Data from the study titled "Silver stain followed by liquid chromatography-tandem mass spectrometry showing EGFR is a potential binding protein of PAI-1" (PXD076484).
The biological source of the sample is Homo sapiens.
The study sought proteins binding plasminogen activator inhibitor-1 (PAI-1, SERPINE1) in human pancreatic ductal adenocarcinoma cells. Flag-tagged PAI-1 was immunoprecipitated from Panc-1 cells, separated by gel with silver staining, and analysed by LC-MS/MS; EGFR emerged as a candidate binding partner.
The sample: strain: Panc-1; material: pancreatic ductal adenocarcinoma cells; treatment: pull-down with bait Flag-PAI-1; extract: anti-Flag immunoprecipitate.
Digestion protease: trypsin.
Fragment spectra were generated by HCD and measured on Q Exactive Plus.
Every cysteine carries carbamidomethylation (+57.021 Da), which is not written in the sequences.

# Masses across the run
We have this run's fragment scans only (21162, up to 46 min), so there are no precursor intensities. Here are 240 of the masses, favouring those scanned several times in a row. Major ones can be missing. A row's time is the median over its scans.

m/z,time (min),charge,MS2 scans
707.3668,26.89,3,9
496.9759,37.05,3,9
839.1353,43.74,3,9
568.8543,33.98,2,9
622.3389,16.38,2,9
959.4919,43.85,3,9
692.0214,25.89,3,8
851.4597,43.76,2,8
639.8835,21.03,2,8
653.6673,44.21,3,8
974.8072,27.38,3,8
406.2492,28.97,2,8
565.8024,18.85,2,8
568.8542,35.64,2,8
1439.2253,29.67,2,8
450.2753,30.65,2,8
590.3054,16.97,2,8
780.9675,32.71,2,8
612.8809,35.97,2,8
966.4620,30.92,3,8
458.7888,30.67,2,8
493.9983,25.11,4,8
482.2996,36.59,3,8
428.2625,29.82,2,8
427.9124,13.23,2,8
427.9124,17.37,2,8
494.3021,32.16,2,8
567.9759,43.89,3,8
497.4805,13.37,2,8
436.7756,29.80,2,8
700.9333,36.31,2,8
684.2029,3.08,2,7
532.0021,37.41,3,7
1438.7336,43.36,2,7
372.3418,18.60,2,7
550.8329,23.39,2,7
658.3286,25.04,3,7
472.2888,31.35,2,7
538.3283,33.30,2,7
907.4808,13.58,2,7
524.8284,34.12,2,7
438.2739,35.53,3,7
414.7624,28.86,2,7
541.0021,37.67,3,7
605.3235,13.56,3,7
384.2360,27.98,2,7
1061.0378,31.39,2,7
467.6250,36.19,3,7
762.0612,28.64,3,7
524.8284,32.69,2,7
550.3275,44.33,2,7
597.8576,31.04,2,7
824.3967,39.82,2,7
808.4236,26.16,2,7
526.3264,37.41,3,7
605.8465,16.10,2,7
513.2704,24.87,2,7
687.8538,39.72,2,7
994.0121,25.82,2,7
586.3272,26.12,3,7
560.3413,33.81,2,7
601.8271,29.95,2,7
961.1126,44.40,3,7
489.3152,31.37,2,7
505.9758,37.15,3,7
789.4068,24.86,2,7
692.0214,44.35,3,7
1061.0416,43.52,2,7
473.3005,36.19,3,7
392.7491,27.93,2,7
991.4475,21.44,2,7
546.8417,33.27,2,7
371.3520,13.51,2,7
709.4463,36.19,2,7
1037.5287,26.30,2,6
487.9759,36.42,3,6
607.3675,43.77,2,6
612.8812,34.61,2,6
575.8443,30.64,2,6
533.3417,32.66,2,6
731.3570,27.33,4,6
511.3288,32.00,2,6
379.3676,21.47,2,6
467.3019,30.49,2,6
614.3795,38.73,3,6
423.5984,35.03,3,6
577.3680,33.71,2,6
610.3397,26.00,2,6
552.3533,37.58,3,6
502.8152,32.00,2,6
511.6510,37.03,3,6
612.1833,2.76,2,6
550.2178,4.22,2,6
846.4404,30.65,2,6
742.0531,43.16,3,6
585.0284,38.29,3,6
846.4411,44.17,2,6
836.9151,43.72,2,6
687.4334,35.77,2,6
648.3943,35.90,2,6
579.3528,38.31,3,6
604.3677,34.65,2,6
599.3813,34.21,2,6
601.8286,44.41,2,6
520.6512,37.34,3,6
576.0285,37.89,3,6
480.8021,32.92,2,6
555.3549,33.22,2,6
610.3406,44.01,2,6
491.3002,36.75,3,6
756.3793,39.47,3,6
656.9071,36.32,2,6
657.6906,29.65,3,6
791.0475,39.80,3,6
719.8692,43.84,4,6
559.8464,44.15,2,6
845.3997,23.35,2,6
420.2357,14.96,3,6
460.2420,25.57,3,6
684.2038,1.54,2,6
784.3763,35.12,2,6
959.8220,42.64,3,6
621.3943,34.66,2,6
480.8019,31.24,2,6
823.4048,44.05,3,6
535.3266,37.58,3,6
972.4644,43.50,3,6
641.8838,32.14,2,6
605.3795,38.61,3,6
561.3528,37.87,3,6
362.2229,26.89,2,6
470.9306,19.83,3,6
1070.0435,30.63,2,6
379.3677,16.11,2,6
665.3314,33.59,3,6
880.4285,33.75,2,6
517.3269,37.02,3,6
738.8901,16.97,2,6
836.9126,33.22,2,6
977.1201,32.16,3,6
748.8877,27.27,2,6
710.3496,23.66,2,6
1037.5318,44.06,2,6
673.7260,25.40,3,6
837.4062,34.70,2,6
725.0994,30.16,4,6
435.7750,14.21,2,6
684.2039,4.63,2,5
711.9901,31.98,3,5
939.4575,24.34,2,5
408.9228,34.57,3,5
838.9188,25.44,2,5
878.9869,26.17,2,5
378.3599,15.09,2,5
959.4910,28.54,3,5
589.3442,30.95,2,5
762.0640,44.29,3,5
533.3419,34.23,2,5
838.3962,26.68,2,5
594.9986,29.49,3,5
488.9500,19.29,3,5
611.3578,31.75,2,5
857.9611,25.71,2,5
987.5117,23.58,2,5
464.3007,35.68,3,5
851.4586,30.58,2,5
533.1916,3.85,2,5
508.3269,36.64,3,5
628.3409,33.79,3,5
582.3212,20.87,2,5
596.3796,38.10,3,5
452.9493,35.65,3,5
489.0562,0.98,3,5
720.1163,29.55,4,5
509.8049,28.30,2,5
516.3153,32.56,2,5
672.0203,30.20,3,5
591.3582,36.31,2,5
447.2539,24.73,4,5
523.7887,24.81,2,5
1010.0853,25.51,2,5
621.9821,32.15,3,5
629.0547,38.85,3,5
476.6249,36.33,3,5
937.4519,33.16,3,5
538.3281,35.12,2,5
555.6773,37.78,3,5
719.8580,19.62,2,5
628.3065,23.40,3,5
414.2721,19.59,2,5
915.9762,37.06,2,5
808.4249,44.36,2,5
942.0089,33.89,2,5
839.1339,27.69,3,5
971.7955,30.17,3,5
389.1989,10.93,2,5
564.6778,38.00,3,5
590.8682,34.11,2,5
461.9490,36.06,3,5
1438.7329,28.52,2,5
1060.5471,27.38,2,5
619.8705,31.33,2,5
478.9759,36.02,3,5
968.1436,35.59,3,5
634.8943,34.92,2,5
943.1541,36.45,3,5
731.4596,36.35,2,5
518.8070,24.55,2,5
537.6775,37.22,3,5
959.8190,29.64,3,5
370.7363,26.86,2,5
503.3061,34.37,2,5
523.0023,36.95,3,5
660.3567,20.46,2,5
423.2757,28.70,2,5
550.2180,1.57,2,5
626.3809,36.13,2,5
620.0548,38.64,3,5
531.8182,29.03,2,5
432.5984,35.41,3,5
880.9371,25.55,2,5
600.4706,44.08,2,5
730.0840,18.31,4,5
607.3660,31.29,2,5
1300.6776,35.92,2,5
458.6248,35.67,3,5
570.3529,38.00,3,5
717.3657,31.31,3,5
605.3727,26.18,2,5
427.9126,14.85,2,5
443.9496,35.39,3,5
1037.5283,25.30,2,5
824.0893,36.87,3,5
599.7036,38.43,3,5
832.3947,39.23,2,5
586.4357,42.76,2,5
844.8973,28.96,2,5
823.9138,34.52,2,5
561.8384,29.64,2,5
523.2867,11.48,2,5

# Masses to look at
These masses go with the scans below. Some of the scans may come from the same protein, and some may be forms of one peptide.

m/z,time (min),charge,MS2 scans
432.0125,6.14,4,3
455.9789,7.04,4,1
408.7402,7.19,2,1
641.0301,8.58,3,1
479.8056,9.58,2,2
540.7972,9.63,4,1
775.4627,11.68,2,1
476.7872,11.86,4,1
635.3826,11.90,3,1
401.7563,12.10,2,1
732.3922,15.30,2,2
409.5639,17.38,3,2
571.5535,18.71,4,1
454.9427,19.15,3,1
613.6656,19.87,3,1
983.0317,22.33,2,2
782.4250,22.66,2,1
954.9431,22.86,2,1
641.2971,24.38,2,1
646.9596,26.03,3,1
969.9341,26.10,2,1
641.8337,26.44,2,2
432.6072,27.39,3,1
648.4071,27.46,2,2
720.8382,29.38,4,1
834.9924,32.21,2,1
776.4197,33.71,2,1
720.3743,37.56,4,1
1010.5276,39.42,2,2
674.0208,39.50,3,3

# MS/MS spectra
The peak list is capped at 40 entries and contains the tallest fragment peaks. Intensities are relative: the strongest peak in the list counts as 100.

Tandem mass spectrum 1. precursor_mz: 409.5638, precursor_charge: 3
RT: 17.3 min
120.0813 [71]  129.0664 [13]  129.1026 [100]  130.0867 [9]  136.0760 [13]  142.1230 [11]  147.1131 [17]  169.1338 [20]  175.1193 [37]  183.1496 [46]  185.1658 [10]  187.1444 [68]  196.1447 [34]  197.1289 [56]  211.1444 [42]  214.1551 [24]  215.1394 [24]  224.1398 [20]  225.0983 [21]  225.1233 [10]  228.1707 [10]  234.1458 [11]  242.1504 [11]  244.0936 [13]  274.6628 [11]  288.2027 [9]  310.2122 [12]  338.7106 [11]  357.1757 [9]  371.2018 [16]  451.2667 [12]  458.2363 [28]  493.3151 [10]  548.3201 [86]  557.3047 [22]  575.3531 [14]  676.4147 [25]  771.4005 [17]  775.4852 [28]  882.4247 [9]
Leading candidate: ITLQDVVSHSK (confident, 99%)
Protein: Ras GTPase-activating-like protein IQGAP1 (IQGAP1, P46940)
Fragment ions: 129.1026 y1-H2O | 130.0867 y1-NH3 | 147.1131 y1 | 187.1444 a2 | 197.1289 b2-H2O | 215.1394 b2 | 234.1458 y2 | 310.2122 b3-H2O | 357.1757 internal LQD | 371.2018 y3 | 458.2363 y4 | 557.3047 y5 | 771.4005 y7 | 882.4247 y8-NH3
Probable co-eluting peptide: QLPLVKPYLR, charge 3, m/z 409.59; its peaks: 175.1193 y1 | 242.1504 b2 | 288.2027 y2 | 451.2667 y3 | 548.3201 y4 | 676.4147 y5 | 775.4852 y6

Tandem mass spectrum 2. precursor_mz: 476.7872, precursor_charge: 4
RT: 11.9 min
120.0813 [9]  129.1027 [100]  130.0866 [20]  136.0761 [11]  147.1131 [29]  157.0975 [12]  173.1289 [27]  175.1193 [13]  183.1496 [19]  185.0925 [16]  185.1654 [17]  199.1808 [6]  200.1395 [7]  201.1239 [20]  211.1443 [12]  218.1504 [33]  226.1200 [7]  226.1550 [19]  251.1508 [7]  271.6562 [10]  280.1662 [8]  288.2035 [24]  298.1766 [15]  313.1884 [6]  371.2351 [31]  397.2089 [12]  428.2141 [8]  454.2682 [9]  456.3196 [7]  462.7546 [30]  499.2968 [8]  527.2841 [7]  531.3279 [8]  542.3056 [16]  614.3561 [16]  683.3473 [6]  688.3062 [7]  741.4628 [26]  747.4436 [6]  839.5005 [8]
Leading candidate: PSILPSKDVKPKPIADAK (probable, 90%)
Protein: Microtubule-associated protein 4 (MAP4, P27816)
Fragment ions: 129.1027 y1-H2O | 130.0866 y1-NH3 | 147.1131 y1 | 157.0975 a2 | 185.0925 b2 | 200.1395 y2-H2O | 201.1239 y2-NH3 | 218.1504 y2 | 280.1662 b3-H2O | 298.1766 b3 | 313.1884 internal PSK | 397.2089 internal PIAD | 428.2141 internal PSKD | 527.2841 internal PSKDV | 614.3561 y6 | 747.4436 y14^2+ | 839.5005 y8

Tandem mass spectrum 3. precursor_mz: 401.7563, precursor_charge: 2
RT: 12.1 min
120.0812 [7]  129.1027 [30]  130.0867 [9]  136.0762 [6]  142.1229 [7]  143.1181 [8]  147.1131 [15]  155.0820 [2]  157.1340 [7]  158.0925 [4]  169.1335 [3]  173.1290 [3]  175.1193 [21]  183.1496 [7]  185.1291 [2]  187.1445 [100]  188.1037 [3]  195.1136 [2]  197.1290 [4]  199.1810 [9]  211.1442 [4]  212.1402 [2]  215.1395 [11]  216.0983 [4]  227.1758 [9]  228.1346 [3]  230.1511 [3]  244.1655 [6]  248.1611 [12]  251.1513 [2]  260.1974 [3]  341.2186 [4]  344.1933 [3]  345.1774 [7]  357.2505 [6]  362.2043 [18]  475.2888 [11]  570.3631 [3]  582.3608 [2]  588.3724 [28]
Leading candidate: TILLNTK (confident, 98%)
Protein: Ras GTPase-activating-like protein IQGAP1 (IQGAP1, P46940)
Fragment ions: 129.1027 y1-H2O | 130.0867 y1-NH3 | 147.1131 y1 | 187.1445 a2 | 188.1037 internal NT-CO | 197.1290 b2-H2O | 199.1810 internal IL-CO | 215.1395 b2 | 216.0983 internal NT | 227.1758 internal IL | 228.1346 internal LN | 230.1511 y2-H2O | 248.1611 y2 | 341.2186 internal LLN | 344.1933 y3-H2O | 345.1774 y3-NH3 | 362.2043 y3 | 475.2888 y4 | 570.3631 y5-H2O | 588.3724 y5

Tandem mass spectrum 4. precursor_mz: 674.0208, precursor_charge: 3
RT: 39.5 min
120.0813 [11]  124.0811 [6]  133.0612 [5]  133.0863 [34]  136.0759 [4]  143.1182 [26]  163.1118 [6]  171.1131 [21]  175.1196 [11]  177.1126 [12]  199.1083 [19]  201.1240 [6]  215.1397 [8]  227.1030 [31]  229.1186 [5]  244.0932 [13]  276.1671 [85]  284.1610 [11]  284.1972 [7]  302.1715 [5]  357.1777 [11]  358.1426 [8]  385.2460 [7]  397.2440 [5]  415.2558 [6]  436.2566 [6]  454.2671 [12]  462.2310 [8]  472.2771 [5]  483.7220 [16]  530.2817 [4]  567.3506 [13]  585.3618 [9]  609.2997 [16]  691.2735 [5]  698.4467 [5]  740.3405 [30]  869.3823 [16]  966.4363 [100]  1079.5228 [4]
Leading candidate: AVITSLLDQIPEMFADTR (confident, 99%)
Protein: Protein transport protein Sec24C (SEC24C, P53992)
Fragment ions: 120.0813 immonium F | 143.1182 a2 | 171.1131 b2 | 175.1196 y1 | 199.1083 internal PE-CO | 201.1240 internal SL | 215.1397 internal IT | 227.1030 internal PE | 229.1186 internal LD | 244.0932 internal DQ | 276.1671 y2 | 284.1610 internal ITS-H2O | 284.1972 b3 | 302.1715 internal ITS | 357.1777 internal LDQ | 358.1426 internal PEM | 385.2460 b4 | 415.2558 internal ITSL | 454.2671 b5-H2O | 462.2310 y4 | 472.2771 b5 | 483.7220 y8^2+ | 567.3506 b6-H2O | 585.3618 b6 | 609.2997 y5 | 691.2735 internal PEMFAD | 698.4467 b7 | 740.3405 y6 | 869.3823 y7 | 966.4363 y8 | 1079.5228 y9

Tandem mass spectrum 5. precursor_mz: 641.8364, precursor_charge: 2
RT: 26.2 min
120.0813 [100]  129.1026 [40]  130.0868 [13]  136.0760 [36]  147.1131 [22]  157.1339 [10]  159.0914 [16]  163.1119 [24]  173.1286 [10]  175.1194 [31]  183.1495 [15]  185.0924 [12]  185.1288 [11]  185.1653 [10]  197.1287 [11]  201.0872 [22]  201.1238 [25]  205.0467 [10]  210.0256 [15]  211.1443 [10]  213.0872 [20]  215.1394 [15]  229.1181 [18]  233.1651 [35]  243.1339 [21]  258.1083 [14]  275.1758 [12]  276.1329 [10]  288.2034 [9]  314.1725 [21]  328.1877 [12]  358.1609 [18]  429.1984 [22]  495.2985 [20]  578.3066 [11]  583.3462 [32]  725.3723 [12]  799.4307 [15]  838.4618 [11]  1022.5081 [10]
Leading candidate: LFNGDLETFVK (possible, 60%)
Protein: SLIT-ROBO Rho GTPase-activating protein 1 (SRGAP1, Q7Z6B7), if the peptide is right
Fragment ions: 120.0813 immonium F | 129.1026 y1-H2O | 130.0868 y1-NH3 | 147.1131 y1 | 233.1651 a2 | 358.1609 internal DLE | 1022.5081 y9

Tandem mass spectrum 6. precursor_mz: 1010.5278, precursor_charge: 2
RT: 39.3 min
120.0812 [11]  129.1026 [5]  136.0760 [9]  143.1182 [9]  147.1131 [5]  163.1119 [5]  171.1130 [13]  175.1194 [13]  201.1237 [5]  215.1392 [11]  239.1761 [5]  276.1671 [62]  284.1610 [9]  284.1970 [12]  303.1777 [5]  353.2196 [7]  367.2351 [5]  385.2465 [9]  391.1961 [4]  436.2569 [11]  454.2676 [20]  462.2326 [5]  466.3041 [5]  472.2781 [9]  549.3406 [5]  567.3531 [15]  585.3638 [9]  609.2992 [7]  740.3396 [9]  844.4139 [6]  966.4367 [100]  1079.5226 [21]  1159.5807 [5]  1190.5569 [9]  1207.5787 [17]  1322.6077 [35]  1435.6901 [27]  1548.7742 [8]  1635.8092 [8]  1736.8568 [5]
The same neutral mass as scan 4, in a different charge state and at about the same time. Shared peaks include scan 4's b6, y1, y2, y4, y5, y6, y8 and y9.
Leading candidate: AVITSLLDQIPEMFADTR (confident, 99%)
Protein: Protein transport protein Sec24C (SEC24C, P53992)
Fragment ions: 120.0812 immonium F | 143.1182 a2 | 171.1130 b2 | 175.1194 y1 | 201.1237 internal SL | 215.1392 internal IT | 276.1671 y2 | 284.1970 b3 | 367.2351 b4-H2O | 385.2465 b4 | 391.1961 y3 | 454.2676 b5-H2O | 462.2326 y4 | 472.2781 b5 | 567.3531 b6-H2O | 585.3638 b6 | 609.2992 y5 | 740.3396 y6 | 966.4367 y8 | 1079.5226 y9 | 1190.5569 y10-NH3 | 1207.5787 y10 | 1322.6077 y11 | 1435.6901 y12 | 1548.7742 y13 | 1635.8092 y14 | 1736.8568 y15

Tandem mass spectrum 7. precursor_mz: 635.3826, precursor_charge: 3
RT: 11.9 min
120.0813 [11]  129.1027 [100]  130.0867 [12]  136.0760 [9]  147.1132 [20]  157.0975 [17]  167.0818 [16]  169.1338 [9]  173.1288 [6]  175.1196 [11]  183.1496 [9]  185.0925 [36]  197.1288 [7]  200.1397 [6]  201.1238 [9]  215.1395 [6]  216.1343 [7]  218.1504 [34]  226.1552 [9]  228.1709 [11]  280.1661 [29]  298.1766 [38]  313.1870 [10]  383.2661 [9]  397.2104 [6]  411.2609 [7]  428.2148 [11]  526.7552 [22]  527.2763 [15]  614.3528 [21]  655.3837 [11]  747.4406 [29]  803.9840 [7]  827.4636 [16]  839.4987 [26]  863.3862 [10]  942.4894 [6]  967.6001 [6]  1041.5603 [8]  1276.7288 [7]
The same neutral mass as scan 2, at another charge and at about the same time. The peaks in common include scan 2's b2, b3, y1, y2, y6, y8 and y14^2+.
Leading candidate: PSILPSKDVKPKPIADAK (confident, 99%)
Protein: Microtubule-associated protein 4 (MAP4, P27816)
Fragment ions: 129.1027 y1-H2O | 130.0867 y1-NH3 | 147.1132 y1 | 157.0975 a2 | 167.0818 b2-H2O | 185.0925 b2 | 200.1397 y2-H2O | 201.1238 y2-NH3 | 216.1343 internal SK | 218.1504 y2 | 226.1552 internal KP | 228.1709 internal VK | 280.1661 b3-H2O | 298.1766 b3 | 313.1870 internal PSK | 383.2661 a4 | 397.2104 internal PIAD | 411.2609 b4 | 428.2148 internal PSKD | 614.3528 y6 | 655.3837 internal PSKDVK | 747.4406 y14^2+ | 803.9840 y15^2+ | 839.4987 y8 | 967.6001 y9

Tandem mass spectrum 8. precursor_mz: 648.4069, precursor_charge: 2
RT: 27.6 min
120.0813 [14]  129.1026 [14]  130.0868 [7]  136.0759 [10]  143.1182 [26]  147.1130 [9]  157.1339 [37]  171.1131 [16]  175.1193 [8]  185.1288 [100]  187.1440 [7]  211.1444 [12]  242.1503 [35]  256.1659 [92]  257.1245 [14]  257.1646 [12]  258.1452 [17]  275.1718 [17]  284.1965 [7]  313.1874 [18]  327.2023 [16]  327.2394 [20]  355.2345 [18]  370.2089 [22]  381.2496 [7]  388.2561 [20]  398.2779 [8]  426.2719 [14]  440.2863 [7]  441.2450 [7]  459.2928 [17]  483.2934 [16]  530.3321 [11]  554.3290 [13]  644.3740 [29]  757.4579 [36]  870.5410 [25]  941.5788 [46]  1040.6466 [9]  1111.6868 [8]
Leading candidate: LAAVALINAAIQK (confident, 99%)
Protein: Ras GTPase-activating-like protein IQGAP1 (IQGAP1, P46940)
Fragment ions: 129.1026 y1-H2O | 130.0868 y1-NH3 | 143.1182 internal AV-CO | 147.1130 y1 | 157.1339 a2 | 171.1131 internal AV | 185.1288 b2 | 242.1503 internal IQ | 256.1659 b3 | 257.1245 internal NAA | 258.1452 y2-NH3 | 275.1718 y2 | 284.1965 internal VAL | 313.1874 internal AIQ | 327.2394 a4 | 355.2345 b4 | 370.2089 internal INAA | 388.2561 y3 | 398.2779 a5 | 426.2719 b5 | 459.2928 y4 | 530.3321 y5 | 644.3740 y6 | 757.4579 y7 | 870.5410 y8 | 941.5788 y9 | 1040.6466 y10 | 1111.6868 y11

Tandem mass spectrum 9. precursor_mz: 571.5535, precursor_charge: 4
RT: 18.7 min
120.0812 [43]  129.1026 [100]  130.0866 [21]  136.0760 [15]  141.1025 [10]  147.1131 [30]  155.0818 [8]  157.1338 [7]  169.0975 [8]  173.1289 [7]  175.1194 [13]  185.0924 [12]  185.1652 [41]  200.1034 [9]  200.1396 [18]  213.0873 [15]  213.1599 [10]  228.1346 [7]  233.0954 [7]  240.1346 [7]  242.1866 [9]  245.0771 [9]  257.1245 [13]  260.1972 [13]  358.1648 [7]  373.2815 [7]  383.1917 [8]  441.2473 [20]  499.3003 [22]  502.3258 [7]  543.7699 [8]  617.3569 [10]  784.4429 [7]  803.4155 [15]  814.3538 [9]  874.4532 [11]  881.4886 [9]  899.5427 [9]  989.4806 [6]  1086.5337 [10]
Leading candidate: VLKDSLHEKFPDAGEDELLK (confident, 99%)
Protein: Ras GTPase-activating-like protein IQGAP1 (IQGAP1, P46940)
Fragment ions: 120.0812 immonium F | 129.1026 y1-H2O | 130.0866 y1-NH3 | 147.1131 y1 | 185.1652 a2 | 213.1599 b2 | 242.1866 y2-H2O | 260.1972 y2 | 373.2815 y3 | 502.3258 y4 | 543.7699 y10^2+ | 617.3569 y5 | 803.4155 y7 | 874.4532 y8 | 989.4806 y9 | 1086.5337 y10

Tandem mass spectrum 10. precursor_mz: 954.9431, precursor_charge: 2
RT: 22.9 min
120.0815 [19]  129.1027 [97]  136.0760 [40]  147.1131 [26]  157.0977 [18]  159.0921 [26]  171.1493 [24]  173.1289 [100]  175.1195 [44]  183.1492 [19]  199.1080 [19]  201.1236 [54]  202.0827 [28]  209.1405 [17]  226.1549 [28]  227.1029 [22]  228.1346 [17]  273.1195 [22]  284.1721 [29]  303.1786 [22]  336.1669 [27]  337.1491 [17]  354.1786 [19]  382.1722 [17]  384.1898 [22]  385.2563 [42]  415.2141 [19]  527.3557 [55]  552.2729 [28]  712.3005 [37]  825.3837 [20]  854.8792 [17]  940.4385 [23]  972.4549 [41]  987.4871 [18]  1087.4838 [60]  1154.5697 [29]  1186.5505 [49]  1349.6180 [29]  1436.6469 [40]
Leading candidate: SLSGGASYVDFLCHMHK (confident, 99%)
Protein: Protein transport protein Sec24C (SEC24C, P53992)
Fragment ions: 120.0815 immonium F | 129.1027 y1-H2O | 136.0760 immonium Y | 147.1131 y1 | 173.1289 a2 | 201.1236 b2 | 202.0827 internal SGG | 273.1195 internal SGGA | 284.1721 y2 | 384.1898 b5-H2O | 415.2141 y3 | 552.2729 y4 | 712.3005 y5 | 825.3837 y6 | 854.8792 y15^2+ | 972.4549 y7 | 1087.4838 y8 | 1186.5505 y9 | 1349.6180 y10 | 1436.6469 y11

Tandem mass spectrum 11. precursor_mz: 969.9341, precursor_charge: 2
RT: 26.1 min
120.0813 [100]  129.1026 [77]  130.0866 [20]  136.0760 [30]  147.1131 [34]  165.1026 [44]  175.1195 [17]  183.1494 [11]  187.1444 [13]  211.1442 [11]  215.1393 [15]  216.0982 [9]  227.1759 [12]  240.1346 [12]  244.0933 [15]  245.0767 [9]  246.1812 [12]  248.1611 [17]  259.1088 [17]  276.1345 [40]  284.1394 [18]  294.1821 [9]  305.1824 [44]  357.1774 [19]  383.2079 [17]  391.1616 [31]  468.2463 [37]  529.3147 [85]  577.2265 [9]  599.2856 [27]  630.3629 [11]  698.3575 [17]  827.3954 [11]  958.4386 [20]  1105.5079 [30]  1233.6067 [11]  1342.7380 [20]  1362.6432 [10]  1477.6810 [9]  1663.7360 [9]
Leading candidate: FQDADEKFMEVMYGTK (confident, 99%)
Protein: Endothelin-converting enzyme 1 (ECE1, P42892)
Fragment ions: 120.0813 immonium F | 129.1026 y1-H2O | 130.0866 y1-NH3 | 136.0760 immonium Y | 147.1131 y1 | 216.0982 internal QD-CO | 244.0933 internal QD | 245.0767 internal DE | 248.1611 y2 | 259.1088 b2-NH3 | 276.1345 b2 | 305.1824 y3 | 391.1616 b3 | 468.2463 y4 | 577.2265 b5 | 599.2856 y5 | 698.3575 y6 | 827.3954 y7 | 958.4386 y8 | 1105.5079 y9 | 1233.6067 y10 | 1362.6432 y11 | 1477.6810 y12 | 1663.7360 y14

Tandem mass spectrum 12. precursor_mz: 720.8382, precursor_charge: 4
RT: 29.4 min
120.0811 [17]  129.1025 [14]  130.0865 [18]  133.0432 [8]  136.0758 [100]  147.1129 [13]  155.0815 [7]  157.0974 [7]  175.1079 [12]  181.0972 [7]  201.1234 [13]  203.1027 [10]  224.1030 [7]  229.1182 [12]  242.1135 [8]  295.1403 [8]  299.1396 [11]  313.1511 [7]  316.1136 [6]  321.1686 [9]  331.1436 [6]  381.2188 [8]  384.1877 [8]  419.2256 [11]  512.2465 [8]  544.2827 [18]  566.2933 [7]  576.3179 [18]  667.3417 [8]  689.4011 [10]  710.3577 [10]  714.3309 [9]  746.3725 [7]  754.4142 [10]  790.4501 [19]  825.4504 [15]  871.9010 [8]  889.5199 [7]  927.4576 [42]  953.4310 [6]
Leading candidate: VEAEDVGVYYCANLQELPYTFGGGTK (possible, 60%)
Fragment ions: 120.0811 immonium F | 129.1025 y1-H2O | 130.0865 y1-NH3 | 133.0432 immonium C(cam) | 136.0758 immonium Y | 147.1129 y1 | 157.0974 internal VG | 201.1234 a2 | 229.1182 b2 | 316.1136 internal AED | 419.2256 y5 | 566.2933 y6 | 667.3417 y7 | 927.4576 y9
Probable co-eluting peptide: TTPPSVYPLAPGSAAQTNSM[Oxidation]VTLGCLVK, charge 4, m/z 719.87; its peaks: 203.1027 b2 | 576.3179 y5 | 689.4011 y6 | 746.3725 b7 | 790.4501 y7 | 889.5199 y8

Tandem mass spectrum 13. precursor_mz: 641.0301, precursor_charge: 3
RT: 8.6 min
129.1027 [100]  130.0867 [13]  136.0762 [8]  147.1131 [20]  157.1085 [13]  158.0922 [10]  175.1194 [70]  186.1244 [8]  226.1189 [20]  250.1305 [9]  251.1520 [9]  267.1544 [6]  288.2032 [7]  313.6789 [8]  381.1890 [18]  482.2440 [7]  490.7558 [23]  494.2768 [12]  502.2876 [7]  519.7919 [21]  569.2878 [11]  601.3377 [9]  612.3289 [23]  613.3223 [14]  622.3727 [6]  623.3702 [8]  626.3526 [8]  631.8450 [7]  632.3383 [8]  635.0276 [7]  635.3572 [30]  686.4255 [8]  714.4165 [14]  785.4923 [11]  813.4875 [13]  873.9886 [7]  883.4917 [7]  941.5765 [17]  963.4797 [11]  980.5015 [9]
Leading candidate: RTEITIVKPQESAHRR (probable, 90%)
Protein: Septin-9 (SEPTIN9, Q9UHD8)
Fragment ions: 157.1085 y1-H2O | 158.0922 y1-NH3 | 175.1194 y1 | 313.6789 y5^2+ | 482.2440 y8-NH3^2+ | 490.7558 y8^2+ | 601.3377 b5 | 626.3526 y5 | 635.0276 parent-H2O^3+ | 635.3572 parent-NH3^3+ | 686.4255 a6 | 714.4165 b6 | 785.4923 a7 | 813.4875 b7 | 873.9886 b15^2+ | 941.5765 b8 | 963.4797 y8-NH3 | 980.5015 y8

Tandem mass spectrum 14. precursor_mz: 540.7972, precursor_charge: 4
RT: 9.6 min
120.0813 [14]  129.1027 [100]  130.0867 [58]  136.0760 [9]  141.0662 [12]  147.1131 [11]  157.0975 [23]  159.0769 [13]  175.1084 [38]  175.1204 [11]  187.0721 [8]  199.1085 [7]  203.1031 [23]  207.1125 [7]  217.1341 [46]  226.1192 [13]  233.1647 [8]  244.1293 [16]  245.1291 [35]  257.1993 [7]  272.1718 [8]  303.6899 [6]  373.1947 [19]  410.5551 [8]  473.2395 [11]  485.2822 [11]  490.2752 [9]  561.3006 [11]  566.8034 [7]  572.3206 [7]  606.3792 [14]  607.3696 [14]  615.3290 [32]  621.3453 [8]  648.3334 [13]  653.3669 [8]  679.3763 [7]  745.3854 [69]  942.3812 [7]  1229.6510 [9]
Leading candidate: TTPFIDKKPTSAKPSSTTPR (probable, 90%)
Protein: Microtubule-associated protein 4 (MAP4, P27816)
Fragment ions: 120.0813 immonium F | 175.1084 a2 | 175.1204 y1 | 203.1031 b2 | 272.1718 y2 | 373.1947 y7^2+ | 410.5551 y12^3+ | 473.2395 internal PFID | 490.2752 y18^4+ | 561.3006 y5 | 566.8034 y11^2+ | 615.3290 y12^2+ | 648.3334 y6 | 653.3669 y18^3+ | 679.3763 y13^2+ | 745.3854 y7 | 1229.6510 y12

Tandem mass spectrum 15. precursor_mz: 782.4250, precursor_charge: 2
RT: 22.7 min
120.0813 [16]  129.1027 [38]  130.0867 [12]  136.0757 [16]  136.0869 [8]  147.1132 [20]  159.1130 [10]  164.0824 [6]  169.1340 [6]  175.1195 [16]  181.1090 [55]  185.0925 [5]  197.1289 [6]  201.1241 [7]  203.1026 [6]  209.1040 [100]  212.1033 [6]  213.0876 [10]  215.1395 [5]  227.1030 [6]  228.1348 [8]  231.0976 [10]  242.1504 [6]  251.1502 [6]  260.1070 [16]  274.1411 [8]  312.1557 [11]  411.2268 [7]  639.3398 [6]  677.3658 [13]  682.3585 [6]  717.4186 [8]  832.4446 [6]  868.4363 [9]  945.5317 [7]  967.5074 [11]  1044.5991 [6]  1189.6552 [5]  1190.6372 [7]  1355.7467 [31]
Leading candidate: HAPDVVLDTLEQVK (probable, 90%)
Protein: SLIT-ROBO Rho GTPase-activating protein 1 (SRGAP1, Q7Z6B7)
Fragment ions: 129.1027 y1-H2O | 130.0867 y1-NH3 | 147.1132 y1 | 181.1090 a2 | 185.0925 internal PD-CO | 197.1289 internal TL-H2O | 209.1040 b2 | 213.0876 internal PD | 215.1395 internal TL | 228.1348 internal QV | 312.1557 internal PDV | 411.2268 internal PDVV | 639.3398 internal PDVVLD | 717.4186 y6 | 832.4446 y7 | 945.5317 y8 | 1044.5991 y9 | 1355.7467 y12

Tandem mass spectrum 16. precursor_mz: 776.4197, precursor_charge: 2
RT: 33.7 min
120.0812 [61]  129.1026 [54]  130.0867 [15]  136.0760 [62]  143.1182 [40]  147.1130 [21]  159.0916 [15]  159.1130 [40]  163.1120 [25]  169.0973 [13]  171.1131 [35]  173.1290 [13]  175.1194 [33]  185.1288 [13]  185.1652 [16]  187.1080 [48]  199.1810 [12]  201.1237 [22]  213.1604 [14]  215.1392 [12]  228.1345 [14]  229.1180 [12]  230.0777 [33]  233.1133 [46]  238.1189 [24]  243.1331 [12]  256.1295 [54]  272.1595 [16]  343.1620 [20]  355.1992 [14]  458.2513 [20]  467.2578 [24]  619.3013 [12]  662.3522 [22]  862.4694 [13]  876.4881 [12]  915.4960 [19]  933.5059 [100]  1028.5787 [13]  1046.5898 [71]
Leading candidate: AVTDKFLSAIVSSVD (confident, 99%)
Protein: Ras GTPase-activating-like protein IQGAP1 (IQGAP1, P46940)
Fragment ions: 120.0812 immonium F | 143.1182 a2 | 159.1130 internal VS-CO | 169.0973 internal VS-H2O | 171.1131 b2 | 173.1290 internal VT-CO | 185.1288 internal AI | 185.1652 internal IV-CO | 187.1080 internal VS | 201.1237 internal VT | 213.1604 internal IV | 233.1133 y2 | 272.1595 b3 | 458.2513 b9-H2O^2+ | 467.2578 b9^2+ | 662.3522 b6 | 862.4694 b8 | 915.4960 b9-H2O | 933.5059 b9 | 1028.5787 b10-H2O | 1046.5898 b10

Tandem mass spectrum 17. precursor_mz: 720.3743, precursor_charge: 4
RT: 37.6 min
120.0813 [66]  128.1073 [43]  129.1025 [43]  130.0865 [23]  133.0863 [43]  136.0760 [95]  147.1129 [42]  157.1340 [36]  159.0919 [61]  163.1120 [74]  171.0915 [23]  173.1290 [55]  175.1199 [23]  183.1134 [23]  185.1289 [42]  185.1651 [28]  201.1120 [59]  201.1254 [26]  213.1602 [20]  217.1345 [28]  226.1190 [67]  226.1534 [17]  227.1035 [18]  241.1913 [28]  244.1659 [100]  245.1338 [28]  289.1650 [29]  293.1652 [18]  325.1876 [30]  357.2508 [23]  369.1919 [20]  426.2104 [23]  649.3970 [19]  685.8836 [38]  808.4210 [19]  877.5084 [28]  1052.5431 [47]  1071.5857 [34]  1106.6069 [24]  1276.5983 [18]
Leading candidate: TVLELMNPEAQLPQVYPFAADLYQK (possible, 60%)
Protein: Ras GTPase-activating-like protein IQGAP1 (IQGAP1, P46940), if the peptide is right
Fragment ions: 120.0813 immonium F | 129.1025 y1-H2O | 130.0865 y1-NH3 | 136.0760 immonium Y | 147.1129 y1 | 173.1290 a2 | 183.1134 b2-H2O | 201.1254 b2 | 325.1876 internal PQV | 369.1919 y6^2+ | 808.4210 y7 | 1052.5431 y9

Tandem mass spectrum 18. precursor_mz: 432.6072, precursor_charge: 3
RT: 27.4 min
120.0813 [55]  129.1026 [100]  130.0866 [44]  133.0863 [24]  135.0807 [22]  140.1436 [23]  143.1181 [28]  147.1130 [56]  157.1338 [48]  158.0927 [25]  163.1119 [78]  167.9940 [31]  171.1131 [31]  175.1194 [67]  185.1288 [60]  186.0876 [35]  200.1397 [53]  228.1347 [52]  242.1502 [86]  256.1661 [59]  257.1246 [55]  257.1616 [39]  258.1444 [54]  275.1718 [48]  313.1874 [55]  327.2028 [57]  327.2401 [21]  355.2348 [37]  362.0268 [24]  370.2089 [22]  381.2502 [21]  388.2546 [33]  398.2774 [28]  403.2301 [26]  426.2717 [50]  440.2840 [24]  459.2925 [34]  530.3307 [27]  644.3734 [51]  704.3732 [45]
The same neutral mass as scan 8, at another charge and at about the same time. The peaks in common include that scan's b4, b5, y1, y2, y3, y4, y5 and y6.
Leading candidate: LAAVALINAAIQK (confident, 99%)
Protein: Ras GTPase-activating-like protein IQGAP1 (IQGAP1, P46940)
Fragment ions: 129.1026 y1-H2O | 130.0866 y1-NH3 | 147.1130 y1 | 157.1338 a2 | 185.1288 b2 | 242.1502 internal AAV | 256.1661 b3 | 257.1246 internal NAA | 257.1616 y2-H2O | 258.1444 y2-NH3 | 275.1718 y2 | 313.1874 internal AIQ | 327.2401 a4 | 355.2348 b4 | 370.2089 internal INAA | 388.2546 y3 | 398.2774 a5 | 426.2717 b5 | 459.2925 y4 | 530.3307 y5 | 644.3734 y6

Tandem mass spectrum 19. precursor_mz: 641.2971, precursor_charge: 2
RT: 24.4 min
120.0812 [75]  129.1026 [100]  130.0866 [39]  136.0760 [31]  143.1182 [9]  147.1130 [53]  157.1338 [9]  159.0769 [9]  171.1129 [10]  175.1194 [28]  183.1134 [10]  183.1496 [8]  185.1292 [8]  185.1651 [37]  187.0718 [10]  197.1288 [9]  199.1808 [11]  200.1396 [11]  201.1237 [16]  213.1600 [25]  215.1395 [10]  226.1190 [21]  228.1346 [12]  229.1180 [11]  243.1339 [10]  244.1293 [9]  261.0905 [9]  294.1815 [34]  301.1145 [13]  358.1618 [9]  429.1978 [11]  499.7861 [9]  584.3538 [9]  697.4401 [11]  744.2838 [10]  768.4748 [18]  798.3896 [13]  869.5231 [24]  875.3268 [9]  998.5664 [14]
Leading candidate: [Gln->pyro-Glu]-QEDKMEMLFK (confident, 99%)
Protein: Protein transport protein Sec24C (SEC24C, P53992)
Fragment ions: 120.0812 immonium F | 129.1026 y1-H2O | 130.0866 y1-NH3 | 147.1130 y1 | 294.1815 y2 | 744.2838 b6 | 798.3896 y6 | 875.3268 b7
Probable co-eluting peptide: DANLTALAAIGPR, charge 2, m/z 641.86; its peaks: 175.1194 y1 | 187.0718 b2 | 301.1145 b3 | 584.3538 y6 | 697.4401 y7 | 768.4748 y8 | 869.5231 y9

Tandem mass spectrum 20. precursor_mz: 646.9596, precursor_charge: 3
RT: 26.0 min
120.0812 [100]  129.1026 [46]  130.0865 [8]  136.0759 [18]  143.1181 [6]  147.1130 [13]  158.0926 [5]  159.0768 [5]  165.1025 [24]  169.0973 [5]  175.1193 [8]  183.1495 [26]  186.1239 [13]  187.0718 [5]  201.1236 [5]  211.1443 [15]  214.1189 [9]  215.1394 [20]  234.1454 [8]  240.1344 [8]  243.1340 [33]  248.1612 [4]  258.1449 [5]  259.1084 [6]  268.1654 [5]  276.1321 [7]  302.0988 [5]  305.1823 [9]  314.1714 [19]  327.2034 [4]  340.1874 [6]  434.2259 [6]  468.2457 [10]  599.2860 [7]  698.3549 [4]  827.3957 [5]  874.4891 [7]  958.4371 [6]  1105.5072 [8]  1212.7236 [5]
The same neutral mass as scan 11, in a different charge state and at about the same time. The peaks in common include that scan's y2, y3, y4, y5, y6, y7, y8 and y9.
Leading candidate: FQDADEKFMEVMYGTK (confident, 99%)
Protein: Endothelin-converting enzyme 1 (ECE1, P42892)
Fragment ions: 120.0812 immonium F | 129.1026 y1-H2O | 130.0865 y1-NH3 | 136.0759 immonium Y | 147.1130 y1 | 159.0768 internal GT | 187.0718 internal DA | 240.1344 internal EK-H2O | 248.1612 y2 | 258.1449 internal EK | 259.1084 b2-NH3 | 276.1321 b2 | 302.0988 internal DAD | 305.1823 y3 | 468.2457 y4 | 599.2860 y5 | 698.3549 y6 | 827.3957 y7 | 958.4371 y8 | 1105.5072 y9

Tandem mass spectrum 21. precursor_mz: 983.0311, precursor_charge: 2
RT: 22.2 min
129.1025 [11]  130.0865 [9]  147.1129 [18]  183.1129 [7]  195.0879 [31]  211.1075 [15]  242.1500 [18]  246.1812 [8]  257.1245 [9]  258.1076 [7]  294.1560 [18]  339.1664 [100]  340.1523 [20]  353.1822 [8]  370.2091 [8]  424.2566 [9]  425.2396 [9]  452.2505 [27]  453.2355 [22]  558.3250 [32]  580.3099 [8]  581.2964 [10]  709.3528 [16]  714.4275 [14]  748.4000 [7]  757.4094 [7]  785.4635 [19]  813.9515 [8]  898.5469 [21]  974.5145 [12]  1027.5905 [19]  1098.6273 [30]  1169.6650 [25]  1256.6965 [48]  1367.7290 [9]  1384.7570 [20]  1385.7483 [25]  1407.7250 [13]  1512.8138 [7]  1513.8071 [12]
Leading candidate: ELTHLCLAKNPIGNTGVK (probable, 90%)
Protein: NACHT, LRR and PYD domains-containing protein 2 (NLRP2, Q9NX02)
Fragment ions: 129.1025 y1-H2O | 130.0865 y1-NH3 | 147.1129 y1 | 246.1812 y2 | 974.5145 parent-NH3^2+ | 1027.5905 y10 | 1098.6273 y11

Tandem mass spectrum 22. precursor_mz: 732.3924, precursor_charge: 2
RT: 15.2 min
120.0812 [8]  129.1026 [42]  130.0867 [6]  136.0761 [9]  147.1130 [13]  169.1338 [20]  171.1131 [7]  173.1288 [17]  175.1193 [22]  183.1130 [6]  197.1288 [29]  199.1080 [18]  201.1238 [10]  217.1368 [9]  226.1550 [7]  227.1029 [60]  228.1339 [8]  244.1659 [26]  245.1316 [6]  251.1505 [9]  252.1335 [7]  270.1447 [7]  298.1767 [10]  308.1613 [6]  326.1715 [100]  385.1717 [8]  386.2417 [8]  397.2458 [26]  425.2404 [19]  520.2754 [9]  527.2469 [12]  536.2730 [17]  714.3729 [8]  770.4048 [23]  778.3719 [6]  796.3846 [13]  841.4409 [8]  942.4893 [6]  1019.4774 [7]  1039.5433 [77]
Leading candidate: VPEVPTAPATDAAPK (confident, 99%)
Protein: Septin-9 (SEPTIN9, Q9UHD8)
Fragment ions: 129.1026 y1-H2O | 130.0867 y1-NH3 | 147.1130 y1 | 169.1338 a2 | 171.1131 internal PT-CO | 197.1288 b2 | 199.1080 internal PT | 226.1550 y2-H2O | 227.1029 internal PE | 244.1659 y2 | 252.1335 internal PTA-H2O | 270.1447 internal PTA | 298.1767 a3 | 308.1613 b3-H2O | 326.1715 b3 | 385.1717 internal PATD | 386.2417 y4 | 397.2458 a4 | 425.2404 b4 | 520.2754 y11^2+ | 527.2469 internal PATDAA | 770.4048 y8 | 841.4409 y9 | 942.4893 y10 | 1039.5433 y11

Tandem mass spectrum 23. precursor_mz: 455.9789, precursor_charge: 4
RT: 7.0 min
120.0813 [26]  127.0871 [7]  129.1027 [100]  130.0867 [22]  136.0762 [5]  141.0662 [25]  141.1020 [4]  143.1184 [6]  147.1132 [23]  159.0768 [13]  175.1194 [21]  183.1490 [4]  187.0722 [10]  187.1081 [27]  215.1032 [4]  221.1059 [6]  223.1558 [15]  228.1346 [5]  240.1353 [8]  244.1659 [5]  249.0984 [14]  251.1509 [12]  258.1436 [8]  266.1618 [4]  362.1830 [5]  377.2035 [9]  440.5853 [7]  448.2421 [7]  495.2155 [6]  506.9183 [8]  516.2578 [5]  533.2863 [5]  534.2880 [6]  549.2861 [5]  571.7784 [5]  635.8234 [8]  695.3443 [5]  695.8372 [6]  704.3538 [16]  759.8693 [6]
Leading candidate: ADVQHLEDDRHKTEK (probable, 90%)
Protein: Centrosomal protein of 55 kDa (CEP55, Q53EZ4)
Fragment ions: 129.1027 y1-H2O | 130.0867 y1-NH3 | 147.1132 y1 | 159.0768 a2 | 187.0722 b2 | 258.1436 a3 | 377.2035 y3 | 448.2421 y7-H2O^2+ | 635.8234 y10^2+ | 695.3443 y11-H2O^2+ | 695.8372 y11-NH3^2+ | 704.3538 y11^2+ | 759.8693 y12-NH3^2+

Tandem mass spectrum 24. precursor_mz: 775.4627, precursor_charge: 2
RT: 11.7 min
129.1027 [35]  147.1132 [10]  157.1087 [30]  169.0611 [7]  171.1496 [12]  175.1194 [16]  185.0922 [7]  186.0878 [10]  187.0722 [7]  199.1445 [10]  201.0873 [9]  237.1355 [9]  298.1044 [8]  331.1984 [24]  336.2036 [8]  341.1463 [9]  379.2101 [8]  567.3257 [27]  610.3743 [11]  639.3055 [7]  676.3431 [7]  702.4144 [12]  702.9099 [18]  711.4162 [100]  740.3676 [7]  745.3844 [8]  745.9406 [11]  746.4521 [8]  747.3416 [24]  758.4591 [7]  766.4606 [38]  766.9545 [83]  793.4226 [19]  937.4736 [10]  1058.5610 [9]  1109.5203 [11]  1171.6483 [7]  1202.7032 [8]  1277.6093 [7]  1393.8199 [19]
Leading candidate: RPAVASARPSILPSK (possible, 60%)
Protein: Microtubule-associated protein 4 (MAP4, P27816), if the peptide is right
Fragment ions: 129.1027 y1-H2O | 147.1132 y1 | 237.1355 b2-NH3 | 331.1984 y3 | 610.3743 b12^2+ | 702.4144 b14^2+ | 702.9099 b14^2+ 13C | 766.4606 parent-H2O^2+ | 766.9545 parent-NH3^2+ | 1202.7032 b12-NH3 | 1393.8199 y14

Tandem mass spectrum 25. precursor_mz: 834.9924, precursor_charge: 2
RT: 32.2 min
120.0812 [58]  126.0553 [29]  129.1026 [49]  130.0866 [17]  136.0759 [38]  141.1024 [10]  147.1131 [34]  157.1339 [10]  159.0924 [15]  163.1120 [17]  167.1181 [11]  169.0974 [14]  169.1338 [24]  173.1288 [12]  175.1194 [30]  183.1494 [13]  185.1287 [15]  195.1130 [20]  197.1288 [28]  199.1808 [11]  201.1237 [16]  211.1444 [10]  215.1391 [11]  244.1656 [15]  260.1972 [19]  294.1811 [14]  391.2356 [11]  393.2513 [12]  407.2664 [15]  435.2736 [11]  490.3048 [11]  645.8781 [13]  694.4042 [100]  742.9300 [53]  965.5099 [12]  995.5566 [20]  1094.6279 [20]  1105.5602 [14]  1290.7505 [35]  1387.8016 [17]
Leading candidate: IAPPPVVSSGPFLFIK (confident, 99%)
Protein: Neuropilin-1 (NRP1, O14786)
Fragment ions: 120.0812 immonium F | 129.1026 y1-H2O | 130.0866 y1-NH3 | 141.1024 internal AP-CO | 147.1131 y1 | 157.1339 a2 | 167.1181 b2-H2O | 169.0974 internal AP | 169.1338 internal PV-CO | 185.1287 b2 | 195.1130 internal PP | 197.1288 internal PV | 260.1972 y2 | 294.1811 internal PPV | 391.2356 internal PPPV | 393.2513 internal PPVV | 407.2664 y3 | 490.3048 internal PPPVV | 645.8781 y12^2+ | 694.4042 y13^2+ | 742.9300 y14^2+ | 995.5566 y9 | 1094.6279 y10 | 1290.7505 y12 | 1387.8016 y13

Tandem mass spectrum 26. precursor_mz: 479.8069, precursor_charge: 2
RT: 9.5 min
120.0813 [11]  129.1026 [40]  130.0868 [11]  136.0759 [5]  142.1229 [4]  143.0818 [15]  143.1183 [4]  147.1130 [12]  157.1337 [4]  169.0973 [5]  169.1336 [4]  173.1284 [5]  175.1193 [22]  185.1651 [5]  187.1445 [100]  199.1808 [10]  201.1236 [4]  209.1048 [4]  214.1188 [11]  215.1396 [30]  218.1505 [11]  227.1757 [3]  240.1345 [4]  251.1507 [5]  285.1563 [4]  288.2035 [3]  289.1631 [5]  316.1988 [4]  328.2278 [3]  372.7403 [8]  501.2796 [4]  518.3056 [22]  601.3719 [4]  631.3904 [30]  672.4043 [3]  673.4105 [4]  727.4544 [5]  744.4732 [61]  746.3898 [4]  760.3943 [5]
Compared with scan 3, the neutral mass is about 156.10 Da heavier. Shared peaks include that scan's b2. Moved by the same mass: scan 3's y3 to 518.3056 (y4 here), y4 to 631.3904 (y5 here), y5 to 744.4732 (y6 here).
Leading candidate: TILLNTKR (probable, 95%)
Protein: Ras GTPase-activating-like protein IQGAP1 (IQGAP1, P46940)
Fragment ions: 175.1193 y1 | 187.1445 a2 | 199.1808 internal IL-CO | 215.1396 b2 | 227.1757 internal IL | 316.1988 y5^2+ | 328.2278 b3 | 372.7403 y6^2+ | 501.2796 y4-NH3 | 518.3056 y4 | 631.3904 y5 | 727.4544 y6-NH3 | 744.4732 y6
Probable co-eluting peptide: AAAAAAALQAK, charge 2, m/z 478.78; its peaks: 143.0818 b2 | 147.1130 y1 | 214.1188 b3 | 218.1505 y2 | 285.1563 b4 | 601.3719 y6 | 672.4043 y7

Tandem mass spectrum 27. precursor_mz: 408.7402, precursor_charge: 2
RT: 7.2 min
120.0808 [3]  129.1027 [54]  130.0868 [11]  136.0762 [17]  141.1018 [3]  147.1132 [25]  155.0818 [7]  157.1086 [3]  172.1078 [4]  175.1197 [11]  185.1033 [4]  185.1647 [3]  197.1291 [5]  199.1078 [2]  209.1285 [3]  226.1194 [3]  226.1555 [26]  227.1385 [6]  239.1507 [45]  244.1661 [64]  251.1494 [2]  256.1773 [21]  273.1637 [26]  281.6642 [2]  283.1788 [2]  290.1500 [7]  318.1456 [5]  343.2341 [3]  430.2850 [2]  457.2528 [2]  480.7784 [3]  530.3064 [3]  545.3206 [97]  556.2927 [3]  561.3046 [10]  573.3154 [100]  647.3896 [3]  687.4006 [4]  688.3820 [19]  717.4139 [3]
Leading candidate: not identified

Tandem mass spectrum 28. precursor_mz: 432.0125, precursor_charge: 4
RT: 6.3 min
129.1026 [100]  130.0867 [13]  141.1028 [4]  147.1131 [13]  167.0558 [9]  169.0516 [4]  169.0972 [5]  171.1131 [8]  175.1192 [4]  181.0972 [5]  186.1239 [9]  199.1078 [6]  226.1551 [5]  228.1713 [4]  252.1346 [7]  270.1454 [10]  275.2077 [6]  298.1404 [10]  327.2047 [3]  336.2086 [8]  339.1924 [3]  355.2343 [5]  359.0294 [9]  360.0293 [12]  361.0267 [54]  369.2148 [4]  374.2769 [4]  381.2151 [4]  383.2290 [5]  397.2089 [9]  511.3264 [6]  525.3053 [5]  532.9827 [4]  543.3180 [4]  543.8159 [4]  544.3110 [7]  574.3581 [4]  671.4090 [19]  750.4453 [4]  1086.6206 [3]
Leading candidate: KPTAIKTEGKPAEVKK (confident, 99%)
Protein: Microtubule-associated protein 4 (MAP4, P27816)
Fragment ions: 129.1026 y1-H2O | 130.0867 y1-NH3 | 147.1131 y1 | 226.1551 b2 | 252.1346 internal PTA-H2O | 270.1454 internal PTA | 275.2077 y2 | 298.1404 internal PAE | 327.2047 b3 | 336.2086 y6^2+ | 374.2769 y3 | 381.2151 b4-NH3 | 383.2290 internal PTAI | 397.2089 internal PAEV | 511.3264 b5 | 525.3053 internal PAEVK | 532.9827 y15^3+ | 543.8159 y10^2+ | 574.3581 y5 | 671.4090 y6 | 750.4453 y14^2+ | 1086.6206 y10

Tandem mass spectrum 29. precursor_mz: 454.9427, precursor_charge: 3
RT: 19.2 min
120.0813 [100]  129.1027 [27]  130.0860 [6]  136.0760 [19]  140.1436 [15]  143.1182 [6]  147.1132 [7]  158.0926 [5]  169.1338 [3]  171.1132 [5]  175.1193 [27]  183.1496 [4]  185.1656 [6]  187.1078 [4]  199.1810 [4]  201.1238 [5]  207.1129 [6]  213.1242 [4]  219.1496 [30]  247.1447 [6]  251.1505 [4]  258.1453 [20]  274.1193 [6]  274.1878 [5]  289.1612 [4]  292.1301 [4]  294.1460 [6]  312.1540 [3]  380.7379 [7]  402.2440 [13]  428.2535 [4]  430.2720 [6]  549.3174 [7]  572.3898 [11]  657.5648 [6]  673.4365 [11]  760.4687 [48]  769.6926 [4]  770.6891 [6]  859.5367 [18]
Leading candidate: VFSGLVSTGLKVR (confident, 99%)
Protein: Elongation factor 2 (EEF2, P13639)
Fragment ions: 120.0813 immonium F | 143.1182 internal GL-CO | 158.0926 y1-NH3 | 171.1132 internal GL | 175.1193 y1 | 187.1078 internal VS | 219.1496 a2 | 247.1447 b2 | 258.1453 internal SGL | 274.1193 internal FSG-H2O | 274.1878 y2 | 292.1301 internal FSG | 380.7379 y7^2+ | 430.2720 y8^2+ | 572.3898 y5 | 673.4365 y6 | 760.4687 y7 | 859.5367 y8

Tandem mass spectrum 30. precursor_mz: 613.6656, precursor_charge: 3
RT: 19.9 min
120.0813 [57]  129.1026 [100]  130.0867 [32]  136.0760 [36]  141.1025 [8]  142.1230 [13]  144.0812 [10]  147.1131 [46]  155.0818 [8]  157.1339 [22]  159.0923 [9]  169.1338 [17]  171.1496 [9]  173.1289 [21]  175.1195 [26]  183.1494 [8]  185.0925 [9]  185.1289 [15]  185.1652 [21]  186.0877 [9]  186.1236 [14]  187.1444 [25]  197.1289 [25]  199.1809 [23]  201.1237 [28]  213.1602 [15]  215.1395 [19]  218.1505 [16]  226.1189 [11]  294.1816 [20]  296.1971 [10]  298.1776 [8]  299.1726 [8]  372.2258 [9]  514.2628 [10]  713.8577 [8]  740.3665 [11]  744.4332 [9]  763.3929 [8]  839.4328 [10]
Leading candidate: LTVVKQEDKMEMLFK (probable, 90%)
Protein: Protein transport protein Sec24C (SEC24C, P53992)
Fragment ions: 120.0813 immonium F | 129.1026 y1-H2O | 130.0867 y1-NH3 | 147.1131 y1 | 187.1444 a2 | 197.1289 b2-H2O | 215.1395 b2 | 294.1816 y2 | 296.1971 b3-H2O | 713.8577 y11^2+ | 763.3929 y12^2+

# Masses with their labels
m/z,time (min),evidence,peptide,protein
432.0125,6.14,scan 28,KPTAIKTEGKPAEVKK,MAP4
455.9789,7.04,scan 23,ADVQHLEDDRHKTEK,CEP55
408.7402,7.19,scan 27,unlabelled,-
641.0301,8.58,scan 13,RTEITIVKPQESAHRR,SEPTIN9
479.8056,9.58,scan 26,TILLNTKR,IQGAP1
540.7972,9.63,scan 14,TTPFIDKKPTSAKPSSTTPR,MAP4
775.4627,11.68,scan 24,RPAVASARPSILPSK (uncertain),"MAP4, if the peptide is right"
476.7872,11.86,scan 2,PSILPSKDVKPKPIADAK,MAP4
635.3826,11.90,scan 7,PSILPSKDVKPKPIADAK,MAP4
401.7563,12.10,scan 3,TILLNTK,IQGAP1
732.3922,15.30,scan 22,VPEVPTAPATDAAPK,SEPTIN9
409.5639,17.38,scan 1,ITLQDVVSHSK,IQGAP1
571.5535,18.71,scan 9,VLKDSLHEKFPDAGEDELLK,IQGAP1
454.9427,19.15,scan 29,VFSGLVSTGLKVR,EEF2
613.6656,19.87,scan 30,LTVVKQEDKMEMLFK,SEC24C
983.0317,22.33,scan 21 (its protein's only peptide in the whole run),ELTHLCLAKNPIGNTGVK,NLRP2 (rests on one peptide)
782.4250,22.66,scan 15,HAPDVVLDTLEQVK,SRGAP1
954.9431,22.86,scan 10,SLSGGASYVDFLCHMHK,SEC24C
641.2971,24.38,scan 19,[Gln->pyro-Glu]-QEDKMEMLFK,SEC24C
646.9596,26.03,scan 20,FQDADEKFMEVMYGTK,ECE1
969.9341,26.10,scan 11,FQDADEKFMEVMYGTK,ECE1
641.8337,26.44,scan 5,LFNGDLETFVK (uncertain),"SRGAP1, if the peptide is right"
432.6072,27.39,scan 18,LAAVALINAAIQK,IQGAP1
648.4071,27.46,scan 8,LAAVALINAAIQK,IQGAP1
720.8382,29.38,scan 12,VEAEDVGVYYCANLQELPYTFGGGTK (uncertain),-
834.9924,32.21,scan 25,IAPPPVVSSGPFLFIK,NRP1
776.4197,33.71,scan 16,AVTDKFLSAIVSSVD,IQGAP1
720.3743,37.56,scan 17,TVLELMNPEAQLPQVYPFAADLYQK (uncertain),"IQGAP1, if the peptide is right"
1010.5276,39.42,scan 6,AVITSLLDQIPEMFADTR,SEC24C
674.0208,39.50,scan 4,AVITSLLDQIPEMFADTR,SEC24C

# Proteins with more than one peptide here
- Scans 1, 3, 8, 9, 16, 18 and 26: 6 peptides of Ras GTPase-activating-like protein IQGAP1 (IQGAP1, P46940). These scans cover residues 389-401, 925-935, 1140-1154, 1166-1185 and 1383-1390 of its 1657 residues. Scan 17 may belong here too.
- Scans 2, 7, 14 and 28: 3 peptides of Microtubule-associated protein 4 (MAP4, P27816). These scans cover residues 763-780, 833-848 and 900-919 of its 1152 residues. Scan 24 may belong here too.
- Scans 4, 6, 10, 19 and 30: 4 peptides of Protein transport protein Sec24C (SEC24C, P53992). These scans cover residues 596-613, 1049-1063 and 1071-1087 of its 1094 residues.
- Scans 13 and 22: 2 peptides of Septin-9 (SEPTIN9, Q9UHD8). These scans cover residues 149-164 and 172-186 of its 586 residues.